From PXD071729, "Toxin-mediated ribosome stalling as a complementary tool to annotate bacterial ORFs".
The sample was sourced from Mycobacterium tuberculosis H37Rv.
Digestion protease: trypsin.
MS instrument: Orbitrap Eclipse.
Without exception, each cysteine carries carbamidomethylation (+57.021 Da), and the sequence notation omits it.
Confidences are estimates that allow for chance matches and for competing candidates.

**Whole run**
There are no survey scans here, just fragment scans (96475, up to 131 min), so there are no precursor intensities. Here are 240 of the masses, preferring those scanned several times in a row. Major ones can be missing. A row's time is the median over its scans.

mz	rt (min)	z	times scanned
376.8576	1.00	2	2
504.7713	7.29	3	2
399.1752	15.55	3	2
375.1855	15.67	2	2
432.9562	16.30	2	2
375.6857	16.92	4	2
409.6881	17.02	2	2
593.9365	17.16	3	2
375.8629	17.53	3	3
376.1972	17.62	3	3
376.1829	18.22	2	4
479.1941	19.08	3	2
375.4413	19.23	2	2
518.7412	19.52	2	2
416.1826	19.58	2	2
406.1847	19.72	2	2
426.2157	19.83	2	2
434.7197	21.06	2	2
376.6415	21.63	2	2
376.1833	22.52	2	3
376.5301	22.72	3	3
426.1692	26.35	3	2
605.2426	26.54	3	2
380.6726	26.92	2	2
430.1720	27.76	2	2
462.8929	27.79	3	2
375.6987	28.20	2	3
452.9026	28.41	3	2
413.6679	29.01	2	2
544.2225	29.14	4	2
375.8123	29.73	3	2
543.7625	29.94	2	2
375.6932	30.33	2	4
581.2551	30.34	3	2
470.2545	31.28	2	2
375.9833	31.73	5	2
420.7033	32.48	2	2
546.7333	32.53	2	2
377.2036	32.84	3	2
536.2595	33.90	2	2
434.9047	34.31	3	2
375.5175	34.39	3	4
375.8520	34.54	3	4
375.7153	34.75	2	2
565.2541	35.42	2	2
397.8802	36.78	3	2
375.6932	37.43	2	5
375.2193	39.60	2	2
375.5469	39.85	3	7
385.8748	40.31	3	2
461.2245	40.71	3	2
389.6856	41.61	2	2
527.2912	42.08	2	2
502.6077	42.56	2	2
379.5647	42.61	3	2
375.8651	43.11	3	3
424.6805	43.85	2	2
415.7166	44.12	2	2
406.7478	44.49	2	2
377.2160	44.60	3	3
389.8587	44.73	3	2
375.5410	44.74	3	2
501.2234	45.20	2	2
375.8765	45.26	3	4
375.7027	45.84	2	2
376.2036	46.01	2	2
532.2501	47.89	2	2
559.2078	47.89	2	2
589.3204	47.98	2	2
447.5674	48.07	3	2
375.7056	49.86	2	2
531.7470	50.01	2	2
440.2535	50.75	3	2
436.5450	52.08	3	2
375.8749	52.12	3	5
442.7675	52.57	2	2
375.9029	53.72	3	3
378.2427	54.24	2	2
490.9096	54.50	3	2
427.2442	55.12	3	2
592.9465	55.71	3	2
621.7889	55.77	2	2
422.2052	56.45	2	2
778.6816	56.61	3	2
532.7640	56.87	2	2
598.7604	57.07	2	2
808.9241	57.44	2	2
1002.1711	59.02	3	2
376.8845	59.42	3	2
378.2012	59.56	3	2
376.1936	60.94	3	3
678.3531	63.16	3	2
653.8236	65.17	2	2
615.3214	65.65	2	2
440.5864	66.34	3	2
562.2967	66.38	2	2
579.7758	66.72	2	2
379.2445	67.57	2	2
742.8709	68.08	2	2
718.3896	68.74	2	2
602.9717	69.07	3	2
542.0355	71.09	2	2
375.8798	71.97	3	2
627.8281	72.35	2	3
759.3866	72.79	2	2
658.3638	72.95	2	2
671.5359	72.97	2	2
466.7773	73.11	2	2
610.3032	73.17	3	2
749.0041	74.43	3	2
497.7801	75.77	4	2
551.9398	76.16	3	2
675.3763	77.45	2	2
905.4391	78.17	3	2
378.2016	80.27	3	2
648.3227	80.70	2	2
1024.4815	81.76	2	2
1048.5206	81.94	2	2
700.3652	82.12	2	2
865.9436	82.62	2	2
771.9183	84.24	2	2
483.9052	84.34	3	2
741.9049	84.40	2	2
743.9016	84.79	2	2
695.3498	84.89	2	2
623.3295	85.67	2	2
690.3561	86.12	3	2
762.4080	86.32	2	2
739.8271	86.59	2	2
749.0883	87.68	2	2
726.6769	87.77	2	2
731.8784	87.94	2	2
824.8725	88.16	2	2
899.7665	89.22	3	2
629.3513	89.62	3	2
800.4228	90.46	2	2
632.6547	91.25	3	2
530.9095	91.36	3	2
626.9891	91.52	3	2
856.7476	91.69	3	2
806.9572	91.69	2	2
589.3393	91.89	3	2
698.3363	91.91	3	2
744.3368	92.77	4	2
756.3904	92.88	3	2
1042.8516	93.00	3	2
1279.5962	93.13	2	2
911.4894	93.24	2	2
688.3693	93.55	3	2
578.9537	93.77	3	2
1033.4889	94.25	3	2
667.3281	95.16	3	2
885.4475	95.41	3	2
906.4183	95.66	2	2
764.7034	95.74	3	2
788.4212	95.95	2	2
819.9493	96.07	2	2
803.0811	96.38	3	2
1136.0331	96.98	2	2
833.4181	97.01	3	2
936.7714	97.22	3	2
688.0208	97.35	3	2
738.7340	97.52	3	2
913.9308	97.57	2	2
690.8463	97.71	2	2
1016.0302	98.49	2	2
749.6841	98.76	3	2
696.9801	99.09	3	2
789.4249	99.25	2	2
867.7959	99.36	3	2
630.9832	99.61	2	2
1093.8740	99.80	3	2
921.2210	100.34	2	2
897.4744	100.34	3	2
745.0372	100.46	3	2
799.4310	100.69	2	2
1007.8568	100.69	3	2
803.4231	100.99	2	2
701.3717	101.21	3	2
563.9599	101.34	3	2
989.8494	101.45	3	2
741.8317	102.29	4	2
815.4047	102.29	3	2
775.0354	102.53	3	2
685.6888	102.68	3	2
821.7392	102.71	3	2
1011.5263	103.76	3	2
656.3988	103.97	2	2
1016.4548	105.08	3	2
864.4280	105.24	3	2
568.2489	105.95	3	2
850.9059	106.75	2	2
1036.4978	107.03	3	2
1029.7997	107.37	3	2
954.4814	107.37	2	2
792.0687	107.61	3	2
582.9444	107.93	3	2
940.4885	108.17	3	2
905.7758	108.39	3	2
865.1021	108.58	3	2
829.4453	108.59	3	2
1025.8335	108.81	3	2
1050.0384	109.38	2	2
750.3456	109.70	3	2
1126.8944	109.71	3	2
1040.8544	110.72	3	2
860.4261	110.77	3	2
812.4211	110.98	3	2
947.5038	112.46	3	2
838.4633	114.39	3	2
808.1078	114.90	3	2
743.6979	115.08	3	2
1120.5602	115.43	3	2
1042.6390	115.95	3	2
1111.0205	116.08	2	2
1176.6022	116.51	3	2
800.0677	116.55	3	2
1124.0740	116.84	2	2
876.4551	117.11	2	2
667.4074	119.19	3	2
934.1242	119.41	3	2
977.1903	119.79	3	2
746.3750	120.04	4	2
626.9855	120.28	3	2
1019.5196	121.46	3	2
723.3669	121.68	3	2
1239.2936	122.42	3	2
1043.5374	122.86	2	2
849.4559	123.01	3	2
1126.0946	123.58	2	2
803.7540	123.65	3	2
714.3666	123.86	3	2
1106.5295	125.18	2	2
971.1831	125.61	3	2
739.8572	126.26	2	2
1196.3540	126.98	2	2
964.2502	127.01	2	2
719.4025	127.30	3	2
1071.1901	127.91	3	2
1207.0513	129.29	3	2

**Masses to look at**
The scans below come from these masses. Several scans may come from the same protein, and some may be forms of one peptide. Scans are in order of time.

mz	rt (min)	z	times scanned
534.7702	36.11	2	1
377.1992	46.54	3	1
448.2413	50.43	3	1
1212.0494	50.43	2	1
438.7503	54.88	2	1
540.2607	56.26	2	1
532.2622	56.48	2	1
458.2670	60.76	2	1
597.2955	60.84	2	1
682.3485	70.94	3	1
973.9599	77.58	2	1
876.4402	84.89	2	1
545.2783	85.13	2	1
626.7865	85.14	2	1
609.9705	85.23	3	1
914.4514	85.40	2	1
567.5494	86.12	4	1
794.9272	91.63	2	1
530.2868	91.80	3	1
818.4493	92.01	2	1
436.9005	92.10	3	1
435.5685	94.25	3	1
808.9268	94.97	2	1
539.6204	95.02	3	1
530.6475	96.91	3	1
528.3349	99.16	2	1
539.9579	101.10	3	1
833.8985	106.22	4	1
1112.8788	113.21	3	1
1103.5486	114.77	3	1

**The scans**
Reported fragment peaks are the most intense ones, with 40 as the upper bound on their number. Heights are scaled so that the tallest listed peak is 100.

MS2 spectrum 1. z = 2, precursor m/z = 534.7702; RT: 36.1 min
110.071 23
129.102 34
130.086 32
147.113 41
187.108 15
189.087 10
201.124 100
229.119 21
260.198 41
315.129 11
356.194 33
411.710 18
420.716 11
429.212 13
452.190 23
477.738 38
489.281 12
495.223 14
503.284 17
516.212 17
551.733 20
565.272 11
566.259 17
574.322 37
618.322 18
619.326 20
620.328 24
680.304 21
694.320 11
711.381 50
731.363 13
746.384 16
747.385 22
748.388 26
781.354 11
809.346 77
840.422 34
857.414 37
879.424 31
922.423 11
Peptide: DLEHANEIK
Assignment confidence: 0.99
Peaks accounted for: 201.124 = a_2, 809.346 = b_7, 711.381 = y_6, 147.113 = y_1, 260.198 = y_2, 574.322 = y_5, 840.422 = y_7, 129.102 = y_1-H2O, 356.194 = y_6²⁺, 130.086 = y_1-NH3, 452.190 = int. EHAN, 110.071 = imm. H, 680.304 = b_6, 229.119 = b_2, 411.710 = y_7-H2O²⁺, 566.259 = b_5, 503.284 = y_4, 495.223 = b_4, 420.716 = y_7²⁺, 922.423 = b_8, 781.354 = a_7, 315.129 = int. ANE

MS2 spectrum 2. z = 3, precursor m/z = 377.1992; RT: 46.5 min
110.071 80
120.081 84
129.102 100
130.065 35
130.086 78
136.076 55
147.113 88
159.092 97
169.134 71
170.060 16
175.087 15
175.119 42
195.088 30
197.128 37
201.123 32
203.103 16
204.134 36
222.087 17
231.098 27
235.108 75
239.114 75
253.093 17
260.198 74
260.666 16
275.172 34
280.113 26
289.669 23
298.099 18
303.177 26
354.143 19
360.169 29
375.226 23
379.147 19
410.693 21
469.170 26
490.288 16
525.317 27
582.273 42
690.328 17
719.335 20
Peptide: PVLTHCFAGK
Assignment confidence: 0.99
Peaks accounted for: 129.102 = y_1-H2O, 147.113 = y_1, 120.081 = imm. F, 110.071 = imm. H, 130.086 = y_1-NH3, 169.134 = a_2, 582.273 = y_5, 197.128 = b_2, 204.134 = y_2, 275.172 = y_3, 360.169 = y_6²⁺, 410.693 = y_7²⁺, 719.335 = y_6, 379.147 = int. CFA

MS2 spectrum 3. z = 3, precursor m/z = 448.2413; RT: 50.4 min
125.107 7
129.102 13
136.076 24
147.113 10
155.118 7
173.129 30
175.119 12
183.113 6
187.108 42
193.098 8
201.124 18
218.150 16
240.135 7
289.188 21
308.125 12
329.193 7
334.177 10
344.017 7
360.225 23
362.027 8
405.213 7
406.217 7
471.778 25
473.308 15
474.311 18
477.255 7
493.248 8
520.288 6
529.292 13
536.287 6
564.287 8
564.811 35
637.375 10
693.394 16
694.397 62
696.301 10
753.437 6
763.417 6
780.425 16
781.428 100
Peptide: DVADTATALRPGR
Assignment confidence: 0.90
Peaks accounted for: 187.108 = a_2, 564.811 = y_11²⁺, 471.778 = y_9²⁺, 529.292 = y_10²⁺, 175.119 = y_1, 329.193 = y_3, 753.437 = y_7-NH3, 520.288 = y_10-H2O²⁺
Looks chimeric with: LSGYLAAAK, charge 2, m/z 447.26; its peaks: 147.113 = y_1, 201.124 = b_2, 218.150 = y_2, 289.188 = y_3, 360.225 = y_4, 473.308 = y_5, 693.394 = y_7, 780.425 = y_8

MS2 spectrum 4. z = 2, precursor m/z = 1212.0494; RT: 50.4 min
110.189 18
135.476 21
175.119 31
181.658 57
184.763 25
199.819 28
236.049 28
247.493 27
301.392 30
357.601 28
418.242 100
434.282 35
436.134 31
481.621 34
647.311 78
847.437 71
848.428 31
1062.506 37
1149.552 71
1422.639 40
Peptide: LLTNDGSNGESGESSQSINDAATR
Assignment confidence: 0.90
Peaks accounted for: 418.242 = y_4, 647.311 = y_6, 847.437 = y_8, 1149.552 = y_11, 1422.639 = y_14, 1062.506 = y_10, 175.119 = y_1

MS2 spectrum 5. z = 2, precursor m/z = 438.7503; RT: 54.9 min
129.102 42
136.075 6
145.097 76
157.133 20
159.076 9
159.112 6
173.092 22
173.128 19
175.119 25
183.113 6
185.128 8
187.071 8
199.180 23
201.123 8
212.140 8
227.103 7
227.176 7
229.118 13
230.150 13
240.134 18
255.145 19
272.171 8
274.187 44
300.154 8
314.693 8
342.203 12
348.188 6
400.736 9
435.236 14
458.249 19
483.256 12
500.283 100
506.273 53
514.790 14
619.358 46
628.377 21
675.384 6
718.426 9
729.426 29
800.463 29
Peptide: ASVLAYPR
Assignment confidence: 0.99
Peaks accounted for: 506.273 = y_4, 619.358 = y_5, 175.119 = y_1, 255.145 = y_2-NH3, 240.134 = b_3-H2O, 435.236 = y_3, 230.150 = a_3, 718.426 = y_6, 159.076 = b_2, 272.171 = y_2, 136.075 = imm. Y
Looks chimeric with: TAILDATKPEVR, charge 3, m/z 438.59; its peaks: 173.092 = b_2, 274.187 = y_2, 500.283 = y_4, 628.377 = y_5, 729.426 = y_6, 800.463 = y_7

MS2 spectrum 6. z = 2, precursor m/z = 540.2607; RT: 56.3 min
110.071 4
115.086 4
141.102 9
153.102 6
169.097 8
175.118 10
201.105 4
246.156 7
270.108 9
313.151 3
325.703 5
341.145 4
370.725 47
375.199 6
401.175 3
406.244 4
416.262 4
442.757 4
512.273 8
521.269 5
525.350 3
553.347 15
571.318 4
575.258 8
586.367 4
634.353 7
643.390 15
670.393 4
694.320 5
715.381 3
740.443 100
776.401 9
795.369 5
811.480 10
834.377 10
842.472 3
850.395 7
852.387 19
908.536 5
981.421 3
Peptide: GGIGTTW[Dioxidation]EAR
Assignment confidence: 0.90
Peaks accounted for: 852.387 = y_7, 175.118 = y_1, 834.377 = b_8, 575.258 = y_4-H2O, 246.156 = y_2, 375.199 = y_3, 694.320 = y_5, 795.369 = y_6

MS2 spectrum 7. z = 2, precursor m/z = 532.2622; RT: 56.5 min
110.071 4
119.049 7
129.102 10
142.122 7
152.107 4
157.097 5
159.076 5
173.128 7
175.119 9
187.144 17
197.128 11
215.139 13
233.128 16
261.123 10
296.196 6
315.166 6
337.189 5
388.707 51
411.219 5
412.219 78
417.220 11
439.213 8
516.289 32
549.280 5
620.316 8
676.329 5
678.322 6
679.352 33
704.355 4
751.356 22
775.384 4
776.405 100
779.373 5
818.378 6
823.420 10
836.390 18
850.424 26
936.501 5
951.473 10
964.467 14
Peptide: GGIGTTW[Oxidation]EAR
Assignment confidence: 0.35
Peaks accounted for: 836.390 = y_7, 175.119 = y_1, 678.322 = y_5, 818.378 = b_8, 779.373 = y_6

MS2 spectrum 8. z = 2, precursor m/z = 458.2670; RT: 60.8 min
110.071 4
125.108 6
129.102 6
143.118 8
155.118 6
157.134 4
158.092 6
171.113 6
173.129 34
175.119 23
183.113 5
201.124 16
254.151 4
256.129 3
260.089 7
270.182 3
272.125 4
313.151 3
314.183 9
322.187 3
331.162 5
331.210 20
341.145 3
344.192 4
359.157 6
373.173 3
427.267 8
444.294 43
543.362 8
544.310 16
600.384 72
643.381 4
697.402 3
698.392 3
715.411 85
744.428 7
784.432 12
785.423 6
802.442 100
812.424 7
Peptide: LSDGVLGVR
Assignment confidence: 0.99
Peaks accounted for: 802.442 = y_8, 715.411 = y_7, 600.384 = y_6, 444.294 = y_4, 173.129 = a_2, 175.119 = y_1, 331.210 = y_3, 201.124 = b_2, 784.432 = y_8-H2O, 314.183 = y_3-NH3, 543.362 = y_5, 427.267 = y_4-NH3, 143.118 = int. LG-CO, 260.089 = int. SDG, 171.113 = int. LG, 359.157 = int. SDGV, 158.092 = y_1-NH3, 785.423 = y_8-NH3, 183.113 = b_2-H2O, 272.125 = int. DGV, 270.182 = int. GVL, 697.402 = y_7-H2O, 373.173 = b_4

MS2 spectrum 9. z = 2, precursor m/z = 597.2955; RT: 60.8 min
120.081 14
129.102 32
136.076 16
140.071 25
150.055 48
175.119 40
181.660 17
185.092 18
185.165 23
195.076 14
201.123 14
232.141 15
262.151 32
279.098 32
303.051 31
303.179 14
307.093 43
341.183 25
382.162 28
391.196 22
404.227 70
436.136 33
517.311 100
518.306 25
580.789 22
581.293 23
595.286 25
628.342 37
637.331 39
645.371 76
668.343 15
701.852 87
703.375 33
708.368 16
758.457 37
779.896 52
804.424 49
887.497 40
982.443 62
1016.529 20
Peptide: [Acetyl]-M[Oxidation]TVTGQGNSLK
Assignment confidence: 0.60
Peaks accounted for: 804.424 = y_8, 628.342 = y_6-H2O, 703.375 = y_7, 129.102 = y_1-H2O

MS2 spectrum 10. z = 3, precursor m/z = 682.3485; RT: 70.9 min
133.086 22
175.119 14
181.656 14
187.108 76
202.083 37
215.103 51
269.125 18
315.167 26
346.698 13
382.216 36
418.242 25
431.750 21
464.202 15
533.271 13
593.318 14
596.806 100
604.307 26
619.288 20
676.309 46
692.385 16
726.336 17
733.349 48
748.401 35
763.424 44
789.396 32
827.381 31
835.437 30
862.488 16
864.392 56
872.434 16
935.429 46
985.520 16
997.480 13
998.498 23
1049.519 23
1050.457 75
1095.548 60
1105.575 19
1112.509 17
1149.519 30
Peptide: HRAEVVAVADGITYVDDSK
Assignment confidence: 0.99
Peaks accounted for: 763.424 = b_7, 382.216 = b_7²⁺, 827.381 = y_7, 431.750 = b_8²⁺, 1105.575 = b_11, 726.336 = y_6, 1112.509 = y_10, 862.488 = b_8, 692.385 = b_6, 464.202 = y_4, 593.318 = b_5, 997.480 = y_9, 346.698 = b_6²⁺
Looks chimeric with: DVVDAMEADSGVR, charge 2, m/z 682.31; its peaks: 175.119 = y_1, 215.103 = b_2, 418.242 = y_4, 533.271 = y_5, 604.307 = y_6, 733.349 = y_7, 864.392 = y_8, 935.429 = y_9, 1050.457 = y_10, 1149.519 = y_11

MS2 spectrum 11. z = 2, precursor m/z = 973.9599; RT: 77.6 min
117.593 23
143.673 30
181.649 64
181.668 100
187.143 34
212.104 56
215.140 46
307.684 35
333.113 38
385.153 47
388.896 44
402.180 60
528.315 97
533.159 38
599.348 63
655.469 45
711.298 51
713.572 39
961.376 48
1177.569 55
Peptide: not identified

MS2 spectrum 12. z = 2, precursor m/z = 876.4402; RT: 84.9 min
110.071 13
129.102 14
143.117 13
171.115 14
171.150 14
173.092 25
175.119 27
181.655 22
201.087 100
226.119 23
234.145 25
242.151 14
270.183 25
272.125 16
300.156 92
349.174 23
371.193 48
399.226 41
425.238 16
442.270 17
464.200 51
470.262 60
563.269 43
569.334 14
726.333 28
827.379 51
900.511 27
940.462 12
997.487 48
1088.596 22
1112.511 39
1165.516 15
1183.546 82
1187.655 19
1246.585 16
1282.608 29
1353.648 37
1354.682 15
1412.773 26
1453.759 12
Against scan 10, the neutral mass is about 293.16 Da lighter. Recurring here: that scan's y_4, y_6, y_7, y_9 and y_10. Moved by the same mass: scan 10's b_5 to 300.156 (b_3 here), b_6 to 399.226 (b_4 here), b_7 to 470.262 (b_5 here), b_8 to 569.334 (b_6 here).
Peptide: AEVVAVADGITYVDDSK
Assignment confidence: 0.99
Peaks accounted for: 201.087 = b_2, 300.156 = b_3, 1183.546 = y_11, 470.262 = b_5, 464.200 = y_4, 827.379 = y_7, 997.487 = y_9, 563.269 = y_5, 399.226 = b_4, 1112.511 = y_10, 1353.648 = y_13, 1282.608 = y_12, 726.333 = y_6, 173.092 = a_2, 270.183 = int. VVA, 234.145 = y_2, 349.174 = y_3, 442.270 = a_5, 129.102 = y_1-H2O, 569.334 = b_6, 242.151 = int. AVA, 171.115 = int. VA, 143.117 = int. VA-CO, 940.462 = y_8

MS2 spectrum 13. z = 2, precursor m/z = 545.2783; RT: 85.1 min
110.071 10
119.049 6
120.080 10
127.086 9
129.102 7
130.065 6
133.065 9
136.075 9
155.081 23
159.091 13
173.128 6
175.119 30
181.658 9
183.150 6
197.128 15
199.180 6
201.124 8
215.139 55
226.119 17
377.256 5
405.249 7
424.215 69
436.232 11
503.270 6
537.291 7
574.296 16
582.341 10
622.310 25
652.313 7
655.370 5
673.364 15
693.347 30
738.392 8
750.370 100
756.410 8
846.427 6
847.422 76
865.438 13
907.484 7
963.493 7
Peptide: ELPGAWNFR
Assignment confidence: 0.99
Peaks accounted for: 750.370 = y_6, 847.422 = y_7, 424.215 = y_7²⁺, 215.139 = a_2, 175.119 = y_1, 693.347 = y_5, 622.310 = y_4, 155.081 = int. PG, 226.119 = int. PGA, 159.091 = imm. W, 436.232 = y_3, 120.080 = imm. F, 127.086 = int. PG-CO

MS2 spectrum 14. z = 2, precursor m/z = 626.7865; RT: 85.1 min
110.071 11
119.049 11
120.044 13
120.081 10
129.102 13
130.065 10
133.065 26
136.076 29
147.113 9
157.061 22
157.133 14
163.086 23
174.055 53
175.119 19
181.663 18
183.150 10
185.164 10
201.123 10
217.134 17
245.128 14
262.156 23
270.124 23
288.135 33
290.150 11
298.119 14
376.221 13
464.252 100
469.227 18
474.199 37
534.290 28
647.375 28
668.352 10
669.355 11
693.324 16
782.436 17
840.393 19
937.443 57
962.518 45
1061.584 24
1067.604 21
Peptide: EWPFNDPGYK
Assignment confidence: 0.99
Peaks accounted for: 464.252 = y_4, 937.443 = y_8, 474.199 = int. PFND, 288.135 = a_2, 136.076 = imm. Y, 840.393 = y_7, 469.227 = y_8²⁺, 693.324 = y_6, 298.119 = b_2-H2O, 129.102 = y_1-H2O, 120.081 = imm. F, 147.113 = y_1

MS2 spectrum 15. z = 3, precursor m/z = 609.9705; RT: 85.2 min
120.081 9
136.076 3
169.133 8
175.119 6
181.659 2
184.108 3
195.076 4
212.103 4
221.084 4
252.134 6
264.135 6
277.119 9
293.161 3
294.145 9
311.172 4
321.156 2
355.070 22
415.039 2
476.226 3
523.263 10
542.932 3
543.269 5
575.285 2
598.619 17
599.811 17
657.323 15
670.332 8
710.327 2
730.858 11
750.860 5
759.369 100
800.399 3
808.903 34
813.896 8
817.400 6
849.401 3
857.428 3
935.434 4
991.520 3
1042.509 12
Peptide: NPVGFDRPQFFGQYR
Assignment confidence: 0.99
Peaks accounted for: 759.369 = y_12²⁺, 808.903 = y_13²⁺, 599.811 = y_9²⁺, 657.323 = y_10²⁺, 1042.509 = y_8, 730.858 = y_11²⁺, 523.263 = y_4, 294.145 = b_3-NH3, 120.081 = imm. F, 670.332 = y_5, 817.400 = y_6, 175.119 = y_1, 750.860 = y_12-NH3²⁺, 195.076 = b_2-NH3, 212.103 = b_2, 311.172 = b_3, 184.108 = a_2, 293.161 = b_3-H2O, 857.428 = y_14²⁺, 136.076 = imm. Y, 476.226 = int. GFDR, 321.156 = y_2-NH3

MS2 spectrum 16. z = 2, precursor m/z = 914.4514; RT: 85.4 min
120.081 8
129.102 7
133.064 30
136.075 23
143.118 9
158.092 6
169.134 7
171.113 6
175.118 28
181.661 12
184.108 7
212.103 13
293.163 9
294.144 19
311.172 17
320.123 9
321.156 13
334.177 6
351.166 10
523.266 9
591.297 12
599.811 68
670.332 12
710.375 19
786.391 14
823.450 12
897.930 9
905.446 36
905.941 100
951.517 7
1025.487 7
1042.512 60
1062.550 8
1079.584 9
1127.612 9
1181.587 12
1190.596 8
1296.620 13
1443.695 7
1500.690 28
The same neutral mass as scan 15, in a different charge state and at about the same time. Recurring here: scan 15's b_2, b_3, y_1, y_4, y_5, y_8 and y_9²⁺.
Peptide: NPVGFDRPQFFGQYR
Assignment confidence: 0.99
Peaks accounted for: 905.941 = p-NH3²⁺, 599.811 = y_9²⁺, 1042.512 = y_8, 905.446 = p-H2O²⁺, 175.118 = y_1, 136.075 = imm. Y, 294.144 = b_3-NH3, 311.172 = b_3, 786.391 = b_7, 321.156 = y_2-NH3, 1296.620 = y_10-NH3, 212.103 = b_2, 591.297 = y_9-NH3²⁺, 670.332 = y_5, 1181.587 = y_9-NH3, 351.166 = b_4-NH3, 293.163 = b_3-H2O, 523.266 = y_4, 320.123 = int. GFD, 120.081 = imm. F, 1025.487 = y_8-NH3, 184.108 = a_2, 1443.695 = y_11-NH3, 158.092 = y_1-NH3

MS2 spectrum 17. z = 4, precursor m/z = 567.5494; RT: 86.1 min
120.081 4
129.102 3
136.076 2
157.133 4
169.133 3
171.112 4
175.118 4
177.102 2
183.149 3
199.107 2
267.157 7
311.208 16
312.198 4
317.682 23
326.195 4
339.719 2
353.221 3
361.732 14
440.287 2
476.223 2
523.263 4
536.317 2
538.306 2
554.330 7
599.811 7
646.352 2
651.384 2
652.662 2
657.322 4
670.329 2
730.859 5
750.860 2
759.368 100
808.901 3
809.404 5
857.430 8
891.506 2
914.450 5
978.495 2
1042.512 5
Compared with scan 15, the neutral mass is about 439.28 Da heavier. Shared peaks include that scan's y_5, y_8, y_9²⁺, y_10²⁺, y_11²⁺, y_12²⁺, y_13²⁺ and y_14²⁺. Shifted by that mass: scan 15's b_2 to 651.384 (b_6 here).
Peptide: TPIKNPVGFDRPQFFGQYR
Assignment confidence: 0.99
Peaks accounted for: 759.368 = y_12²⁺, 317.682 = b_6-NH3²⁺, 857.430 = y_14²⁺, 599.811 = y_9²⁺, 554.330 = b_5, 730.859 = y_11²⁺, 1042.512 = y_8, 809.404 = y_13²⁺ 13C, 914.450 = y_15²⁺, 326.195 = b_6²⁺, 175.118 = y_1, 171.112 = a_2, 120.081 = imm. F, 523.263 = y_4, 657.322 = y_10²⁺, 808.901 = y_13²⁺, 750.860 = y_12-NH3²⁺, 536.317 = b_5-H2O, 199.107 = b_2, 476.223 = int. GFDR, 670.329 = y_5, 136.076 = imm. Y, 440.287 = b_4, 978.495 = y_16²⁺, 652.662 = y_16³⁺, 651.384 = b_6

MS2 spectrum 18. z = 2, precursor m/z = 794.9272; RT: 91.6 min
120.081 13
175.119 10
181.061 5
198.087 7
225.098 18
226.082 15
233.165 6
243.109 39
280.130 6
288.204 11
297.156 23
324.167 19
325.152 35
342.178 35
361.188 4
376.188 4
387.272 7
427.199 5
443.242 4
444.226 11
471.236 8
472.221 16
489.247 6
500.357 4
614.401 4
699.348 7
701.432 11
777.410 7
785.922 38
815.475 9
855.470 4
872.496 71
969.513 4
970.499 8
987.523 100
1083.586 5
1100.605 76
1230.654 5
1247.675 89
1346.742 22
Peptide: QNVFLDGNSNLVLR
Assignment confidence: 0.99
Peaks accounted for: 987.523 = y_9, 1247.675 = y_11, 1100.605 = y_10, 872.496 = y_8, 243.109 = b_2, 785.922 = p-H2O²⁺, 342.178 = b_3, 325.152 = b_3-NH3, 1346.742 = y_12, 324.167 = b_3-H2O, 225.098 = b_2-H2O, 472.221 = b_4-NH3, 226.082 = b_2-NH3, 120.081 = imm. F, 288.204 = y_2, 701.432 = y_6, 175.119 = y_1, 815.475 = y_7, 970.499 = y_9-NH3, 471.236 = b_4-H2O, 387.272 = y_3, 699.348 = b_6-H2O, 489.247 = b_4, 1083.586 = y_10-NH3, 1230.654 = y_11-NH3, 500.357 = y_4, 361.188 = int. NVF, 614.401 = y_5, 969.513 = y_9-H2O, 855.470 = y_8-NH3, 376.188 = int. FLD

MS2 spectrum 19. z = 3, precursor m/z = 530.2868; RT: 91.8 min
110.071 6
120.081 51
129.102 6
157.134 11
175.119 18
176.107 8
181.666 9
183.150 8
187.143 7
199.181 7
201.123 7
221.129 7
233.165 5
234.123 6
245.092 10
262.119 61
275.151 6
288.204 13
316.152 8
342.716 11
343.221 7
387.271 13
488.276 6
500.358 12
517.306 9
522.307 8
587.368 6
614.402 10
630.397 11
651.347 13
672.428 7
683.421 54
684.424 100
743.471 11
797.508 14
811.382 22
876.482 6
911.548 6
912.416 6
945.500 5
The same neutral mass as scan 18, in a different charge state and at about the same time. Shared peaks include scan 18's y_1, y_2, y_3, y_4 and y_5.
Peptide: QNVFLDGNSNLVLR
Assignment confidence: 0.90
Peaks accounted for: 683.421 = y_6-H2O, 120.081 = imm. F, 175.119 = y_1, 387.271 = y_3, 288.204 = y_2, 500.358 = y_4, 614.402 = y_5

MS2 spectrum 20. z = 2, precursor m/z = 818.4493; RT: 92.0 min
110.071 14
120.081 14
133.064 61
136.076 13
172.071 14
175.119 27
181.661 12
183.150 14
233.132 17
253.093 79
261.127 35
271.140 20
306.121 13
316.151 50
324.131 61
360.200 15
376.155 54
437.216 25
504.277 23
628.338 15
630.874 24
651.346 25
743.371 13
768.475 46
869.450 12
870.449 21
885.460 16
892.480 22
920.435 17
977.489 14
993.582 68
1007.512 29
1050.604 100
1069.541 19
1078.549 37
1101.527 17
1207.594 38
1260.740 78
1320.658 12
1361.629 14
Peptide: M[Oxidation]LDPLGPGAPVLVAGGR
Assignment confidence: 0.90
Peaks accounted for: 1050.604 = y_12, 1260.740 = y_14, 993.582 = y_11, 376.155 = b_3, 768.475 = y_8, 261.127 = b_2, 175.119 = y_1, 630.874 = y_14²⁺, 233.132 = a_2, 360.200 = y_4

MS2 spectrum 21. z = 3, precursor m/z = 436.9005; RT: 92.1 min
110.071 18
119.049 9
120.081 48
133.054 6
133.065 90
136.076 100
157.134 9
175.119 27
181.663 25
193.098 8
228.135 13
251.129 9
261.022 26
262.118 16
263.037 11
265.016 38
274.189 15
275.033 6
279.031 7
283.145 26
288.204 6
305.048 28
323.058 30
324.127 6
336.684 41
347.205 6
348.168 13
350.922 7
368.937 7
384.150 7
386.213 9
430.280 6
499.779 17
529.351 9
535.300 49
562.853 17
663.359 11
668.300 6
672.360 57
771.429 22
Peptide: YFGGLVHGLW[Trp->Kynurenin]R
Assignment confidence: 0.90
Peaks accounted for: 136.076 = imm. Y, 672.360 = y_5, 535.300 = y_4, 120.081 = imm. F, 336.684 = y_5²⁺, 175.119 = y_1, 283.145 = a_2, 771.429 = y_6, 110.071 = imm. H, 499.779 = y_9²⁺, 262.118 = int. FGG, 228.135 = int. GGL, 348.168 = y_2-NH3, 386.213 = y_6²⁺

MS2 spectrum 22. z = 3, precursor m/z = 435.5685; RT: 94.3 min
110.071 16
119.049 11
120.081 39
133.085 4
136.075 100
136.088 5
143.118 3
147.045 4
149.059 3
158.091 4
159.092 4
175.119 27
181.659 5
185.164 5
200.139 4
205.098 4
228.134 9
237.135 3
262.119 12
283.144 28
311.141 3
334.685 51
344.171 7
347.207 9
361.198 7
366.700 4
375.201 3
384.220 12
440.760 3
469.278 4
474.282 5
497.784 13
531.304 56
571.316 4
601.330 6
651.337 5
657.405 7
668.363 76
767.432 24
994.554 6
Compared with scan 21, this peptide measures about 4.00 Da lighter. Recurring here: scan 21's y_1. Moved by the same mass, divided by the ion's charge: that scan's y_4 to 531.304, y_5 to 668.363, y_5²⁺ to 334.685, y_6 to 767.432, y_6²⁺ to 384.220.
Peptide: YFGGLVHGLWR
Assignment confidence: 0.99
Peaks accounted for: 136.075 = imm. Y, 668.363 = y_5, 531.304 = y_4, 334.685 = y_5²⁺, 120.081 = imm. F, 283.144 = a_2, 175.119 = y_1, 767.432 = y_6, 110.071 = imm. H, 497.784 = y_9²⁺, 262.119 = int. FGG, 384.220 = y_6²⁺, 228.134 = int. GGL, 361.198 = y_2, 344.171 = y_2-NH3, 994.554 = y_9, 474.282 = y_3, 651.337 = y_5-NH3, 469.278 = y_8²⁺, 571.316 = y_10²⁺, 158.091 = y_1-NH3, 159.092 = imm. W, 205.098 = int. FG, 375.201 = int. FGGL, 440.760 = y_7²⁺, 237.135 = int. VH, 311.141 = b_2

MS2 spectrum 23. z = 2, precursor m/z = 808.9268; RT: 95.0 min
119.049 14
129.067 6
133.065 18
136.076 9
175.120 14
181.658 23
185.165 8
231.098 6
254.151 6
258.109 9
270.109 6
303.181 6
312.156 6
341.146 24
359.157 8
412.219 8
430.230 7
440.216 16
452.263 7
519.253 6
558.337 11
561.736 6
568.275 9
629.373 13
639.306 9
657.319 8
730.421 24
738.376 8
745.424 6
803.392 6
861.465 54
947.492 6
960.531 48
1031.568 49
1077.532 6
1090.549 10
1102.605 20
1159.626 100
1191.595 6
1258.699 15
Peptide: AGETVGAAVMTAAVAAAR
Assignment confidence: 0.99
Peaks accounted for: 1159.626 = y_13, 861.465 = y_9, 1031.568 = y_11, 960.531 = y_10, 341.146 = b_4-H2O, 730.421 = y_8, 1102.605 = y_12, 440.216 = b_5-H2O, 1258.699 = y_14, 175.120 = y_1, 629.373 = y_7, 558.337 = y_6, 639.306 = b_8-H2O, 568.275 = b_7-H2O, 258.109 = b_3, 657.319 = b_8, 359.157 = b_4, 738.376 = b_9-H2O, 231.098 = int. ET, 129.067 = b_2

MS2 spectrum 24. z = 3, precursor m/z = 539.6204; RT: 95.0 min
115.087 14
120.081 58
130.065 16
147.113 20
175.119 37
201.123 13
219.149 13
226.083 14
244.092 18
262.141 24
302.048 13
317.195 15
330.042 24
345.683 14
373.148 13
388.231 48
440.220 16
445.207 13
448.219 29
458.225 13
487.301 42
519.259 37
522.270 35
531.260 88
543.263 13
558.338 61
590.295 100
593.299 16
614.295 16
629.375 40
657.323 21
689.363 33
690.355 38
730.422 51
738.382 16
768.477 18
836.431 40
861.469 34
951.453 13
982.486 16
Same neutral mass as scan 23, at another charge and at about the same time. Recurring here: that scan's b_8, y_1, y_6, y_7, y_8 and y_9.
Peptide: AGETVGAAVMTAAVAAAR
Assignment confidence: 0.99
Peaks accounted for: 558.338 = y_6, 730.422 = y_8, 388.231 = y_4, 487.301 = y_5, 629.375 = y_7, 175.119 = y_1, 861.469 = y_9, 657.323 = b_8, 738.382 = b_9-H2O, 440.220 = b_5-H2O, 317.195 = y_3, 458.225 = b_5

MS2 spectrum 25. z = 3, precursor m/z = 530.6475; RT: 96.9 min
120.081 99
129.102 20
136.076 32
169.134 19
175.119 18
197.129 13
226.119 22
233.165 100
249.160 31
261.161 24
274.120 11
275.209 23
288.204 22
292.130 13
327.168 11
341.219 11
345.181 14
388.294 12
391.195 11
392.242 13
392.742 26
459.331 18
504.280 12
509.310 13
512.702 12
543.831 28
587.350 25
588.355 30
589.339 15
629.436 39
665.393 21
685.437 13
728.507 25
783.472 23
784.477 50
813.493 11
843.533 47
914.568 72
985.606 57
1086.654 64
Peptide: LFGSVTAADVVAAIKK
Assignment confidence: 0.99
Peaks accounted for: 233.165 = a_2, 120.081 = imm. F, 914.568 = y_9, 1086.654 = y_11, 985.606 = y_10, 843.533 = y_8, 629.436 = y_6, 543.831 = y_11²⁺, 728.507 = y_7, 261.161 = b_2, 275.209 = y_2, 665.393 = y_14²⁺, 129.102 = y_1-H2O, 459.331 = y_4, 345.181 = int. GSVT, 292.130 = int. FGS, 504.280 = b_5, 388.294 = y_3, 274.120 = int. FGS-H2O, 341.219 = int. VVAA

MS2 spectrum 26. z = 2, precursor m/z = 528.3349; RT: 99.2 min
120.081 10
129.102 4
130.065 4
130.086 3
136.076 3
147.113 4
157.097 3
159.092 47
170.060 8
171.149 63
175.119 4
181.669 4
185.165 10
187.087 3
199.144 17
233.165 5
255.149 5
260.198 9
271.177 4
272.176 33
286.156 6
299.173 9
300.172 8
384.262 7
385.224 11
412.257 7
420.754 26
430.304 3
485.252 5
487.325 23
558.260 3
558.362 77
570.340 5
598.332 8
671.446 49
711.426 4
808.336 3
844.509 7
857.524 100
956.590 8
Peptide: VVWIAGGLLK
Assignment confidence: 0.99
Peaks accounted for: 857.524 = y_8, 558.362 = y_6, 171.149 = a_2, 671.446 = y_7, 159.092 = imm. W, 272.176 = int. WI-CO, 420.754 = y_8-NH3²⁺, 487.325 = y_5, 199.144 = b_2, 385.224 = b_3, 299.173 = int. IAGG, 260.198 = y_2, 956.590 = y_9, 300.172 = int. WI, 286.156 = int. VW, 147.113 = y_1, 129.102 = y_1-H2O, 130.086 = y_1-NH3, 430.304 = y_4

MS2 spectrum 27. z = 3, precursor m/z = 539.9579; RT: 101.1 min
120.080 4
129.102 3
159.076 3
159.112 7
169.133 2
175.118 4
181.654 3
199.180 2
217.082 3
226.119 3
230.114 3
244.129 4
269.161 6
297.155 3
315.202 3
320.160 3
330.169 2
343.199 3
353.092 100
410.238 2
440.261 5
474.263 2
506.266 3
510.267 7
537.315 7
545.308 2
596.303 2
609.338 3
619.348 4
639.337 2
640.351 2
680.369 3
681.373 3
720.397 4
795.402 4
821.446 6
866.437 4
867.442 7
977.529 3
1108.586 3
Peptide: SVGVPAGAIADAVTSFR
Assignment confidence: 0.99
Peaks accounted for: 510.267 = y_4, 159.112 = a_2, 244.129 = b_3, 866.437 = y_8, 795.402 = y_7, 120.080 = imm. F, 175.118 = y_1, 297.155 = int. PAGA, 609.338 = y_5, 680.369 = y_6, 1108.586 = b_13, 343.199 = b_4, 315.202 = a_4, 226.119 = b_3-H2O, 639.337 = b_8, 410.238 = int. PAGAI

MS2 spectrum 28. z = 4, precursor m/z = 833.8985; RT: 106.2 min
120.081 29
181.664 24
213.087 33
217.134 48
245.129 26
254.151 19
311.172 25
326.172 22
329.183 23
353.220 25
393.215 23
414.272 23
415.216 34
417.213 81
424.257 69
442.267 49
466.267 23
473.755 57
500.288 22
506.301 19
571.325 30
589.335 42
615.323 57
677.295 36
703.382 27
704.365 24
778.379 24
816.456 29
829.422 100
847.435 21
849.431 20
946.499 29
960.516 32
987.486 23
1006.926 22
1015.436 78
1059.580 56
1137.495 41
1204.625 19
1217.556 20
Peptide: VPDGIDVHLLPFPDLADDDADDSAPHETAFK
Assignment confidence: 0.90
Peaks accounted for: 829.422 = y_7, 417.213 = b_8²⁺, 1015.436 = y_19²⁺, 473.755 = b_9²⁺, 1059.580 = b_10, 217.134 = int. PF-CO, 1137.495 = y_21²⁺, 677.295 = y_19³⁺, 415.216 = y_7²⁺, 213.087 = int. PD, 946.499 = b_9, 120.081 = imm. F, 245.129 = int. PF, 987.486 = y_9, 466.267 = y_4, 326.172 = int. PDL, 1006.926 = y_19-NH3²⁺, 1217.556 = y_11

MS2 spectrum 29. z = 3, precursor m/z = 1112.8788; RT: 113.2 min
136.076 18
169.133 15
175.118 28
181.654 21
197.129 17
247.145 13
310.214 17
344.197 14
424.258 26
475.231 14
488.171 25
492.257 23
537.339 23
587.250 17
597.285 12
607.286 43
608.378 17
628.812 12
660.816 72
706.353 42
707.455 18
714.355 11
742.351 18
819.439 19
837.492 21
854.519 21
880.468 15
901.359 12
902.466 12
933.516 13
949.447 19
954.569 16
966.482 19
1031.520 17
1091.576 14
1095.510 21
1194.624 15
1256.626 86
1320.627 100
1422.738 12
Peptide: VFPVLNLAVGGSGGGDPATGSYPQEM[Oxidation]LVDW[Dioxidation]VR
Assignment confidence: 0.40
Peaks accounted for: 1320.627 = y_10, 1256.626 = y_10-CH4SO, 660.816 = y_10²⁺, 607.286 = y_4, 706.353 = y_5, 175.118 = y_1, 424.258 = int. PVLN, 492.257 = y_3, 537.339 = int. PVLNL, 854.519 = b_8, 1095.510 = y_8, 837.492 = b_8-NH3, 949.447 = y_7-NH3, 966.482 = y_7, 819.439 = y_6, 742.351 = y_11²⁺, 136.076 = imm. Y, 197.129 = int. PV, 310.214 = int. PVL, 608.378 = int. PVLNLA, 1031.520 = y_8-CH4SO, 169.133 = int. PV-CO, 475.231 = y_3-NH3, 344.197 = b_3, 247.145 = b_2, 1422.738 = b_16-H2O, 714.355 = int. PQEM[Oxidation]LV

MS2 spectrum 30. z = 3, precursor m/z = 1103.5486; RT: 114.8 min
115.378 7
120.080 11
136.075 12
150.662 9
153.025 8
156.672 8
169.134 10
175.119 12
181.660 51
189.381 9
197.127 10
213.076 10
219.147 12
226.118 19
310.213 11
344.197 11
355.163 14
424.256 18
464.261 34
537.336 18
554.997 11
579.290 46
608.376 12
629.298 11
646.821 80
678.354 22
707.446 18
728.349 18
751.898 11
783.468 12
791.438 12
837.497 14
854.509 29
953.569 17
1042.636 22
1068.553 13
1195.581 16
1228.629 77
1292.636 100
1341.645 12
Peptide: VFPVLNLAVGGSGGGDPATGSYPQEM[Oxidation]LVDW[Trp->Kynurenin]VR
Assignment confidence: 0.40
Peaks accounted for: 1292.636 = y_10, 646.821 = y_10²⁺, 1228.629 = y_10-CH4SO, 579.290 = y_4, 464.261 = y_3, 854.509 = b_8, 678.354 = y_5, 226.118 = int. PQ, 728.349 = y_11²⁺, 537.336 = int. PVLNL, 424.256 = int. PVLN, 953.569 = b_9, 1195.581 = y_9, 355.163 = int. PQE, 837.497 = b_8-NH3, 608.376 = int. PVLNLA, 136.075 = imm. Y, 791.438 = y_6, 175.119 = y_1, 783.468 = b_7, 219.147 = a_2, 310.213 = int. PVL, 120.080 = imm. F, 344.197 = b_3, 169.134 = int. PV-CO, 197.127 = int. PV

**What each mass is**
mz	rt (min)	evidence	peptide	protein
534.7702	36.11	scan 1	DLEHANEIK	rplI
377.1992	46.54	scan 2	PVLTHCFAGK	ptpB
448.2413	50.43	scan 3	DVADTATALRPGR	ptpB
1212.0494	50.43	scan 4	LLTNDGSNGESGESSQSINDAATR	ptpB
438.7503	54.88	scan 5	ASVLAYPR	murD
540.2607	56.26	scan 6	GGIGTTW[Dioxidation]EAR	Possible beta-1,3-glucanase (O07242)
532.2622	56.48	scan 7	GGIGTTW[Oxidation]EAR (only a guess)	Possible beta-1,3-glucanase (O07242), if the peptide is right
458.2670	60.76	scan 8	LSDGVLGVR	ptpB
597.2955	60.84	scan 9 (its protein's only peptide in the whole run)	[Acetyl]-M[Oxidation]TVTGQGNSLK (uncertain)	Major secreted immunogenic protein MPT70 (A0A916P961), if the peptide is right (rests on one peptide)
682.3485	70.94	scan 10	HRAEVVAVADGITYVDDSK	murD
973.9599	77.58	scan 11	no label	-
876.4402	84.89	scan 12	AEVVAVADGITYVDDSK	murD
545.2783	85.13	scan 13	ELPGAWNFR	ptpB
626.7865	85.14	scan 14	EWPFNDPGYK	Possible beta-1,3-glucanase (O07242)
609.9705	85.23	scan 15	NPVGFDRPQFFGQYR	Possible beta-1,3-glucanase (O07242)
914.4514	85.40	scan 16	NPVGFDRPQFFGQYR	Possible beta-1,3-glucanase (O07242)
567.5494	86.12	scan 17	TPIKNPVGFDRPQFFGQYR	Possible beta-1,3-glucanase (O07242)
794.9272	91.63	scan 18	QNVFLDGNSNLVLR	Possible beta-1,3-glucanase (O07242)
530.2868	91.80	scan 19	QNVFLDGNSNLVLR	Possible beta-1,3-glucanase (O07242)
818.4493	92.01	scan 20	M[Oxidation]LDPLGPGAPVLVAGGR	a variant or close relative of murD
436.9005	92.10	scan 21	YFGGLVHGLW[Trp->Kynurenin]R	Possible beta-1,3-glucanase (O07242)
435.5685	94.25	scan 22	YFGGLVHGLWR	Possible beta-1,3-glucanase (O07242)
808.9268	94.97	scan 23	AGETVGAAVMTAAVAAAR	murD
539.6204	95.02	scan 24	AGETVGAAVMTAAVAAAR	murD
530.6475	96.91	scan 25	LFGSVTAADVVAAIKK	rplI
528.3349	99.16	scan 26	VVWIAGGLLK	murD
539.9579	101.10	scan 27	SVGVPAGAIADAVTSFR	murD
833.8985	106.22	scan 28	VPDGIDVHLLPFPDLADDDADDSAPHETAFK	ptpB
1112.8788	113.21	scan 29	VFPVLNLAVGGSGGGDPATGSYPQEM[Oxidation]LVDW[Dioxidation]VR (only a guess)	Possible beta-1,3-glucanase (O07242), if the peptide is right
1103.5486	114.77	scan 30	VFPVLNLAVGGSGGGDPATGSYPQEM[Oxidation]LVDW[Trp->Kynurenin]VR (only a guess)	Possible beta-1,3-glucanase (O07242), if the peptide is right

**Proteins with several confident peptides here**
- Scans 1 and 25: 2 peptides of Large ribosomal subunit protein bL9 (rplI, P9WH79). These scans cover residues 61-69 and 91-106 of its 152 residues.
- Scans 2, 3, 4, 8, 13 and 28: 6 peptides of Triple specificity protein phosphatase PtpB (ptpB, I6WXK4). These scans cover residues 5-26, 69-99, 101-124, 155-164 and 227-235 of its 276 residues.
- Scans 5, 10, 12, 20, 23, 24, 26 and 27: 7 peptides of UDP-N-acetylmuramoylalanine--D-glutamate ligase (murD, P9WJL5) or of its close relatives.
- Scans 6, 14, 15, 16, 17, 18, 19, 21 and 22: 6 peptides of Possible beta-1,3-glucanase (Rv0315, O07242). These scans cover residues 82-100, 104-117, 125-145 and 251-260 of its 294 residues. Scans 7, 29 and 30 may belong here too.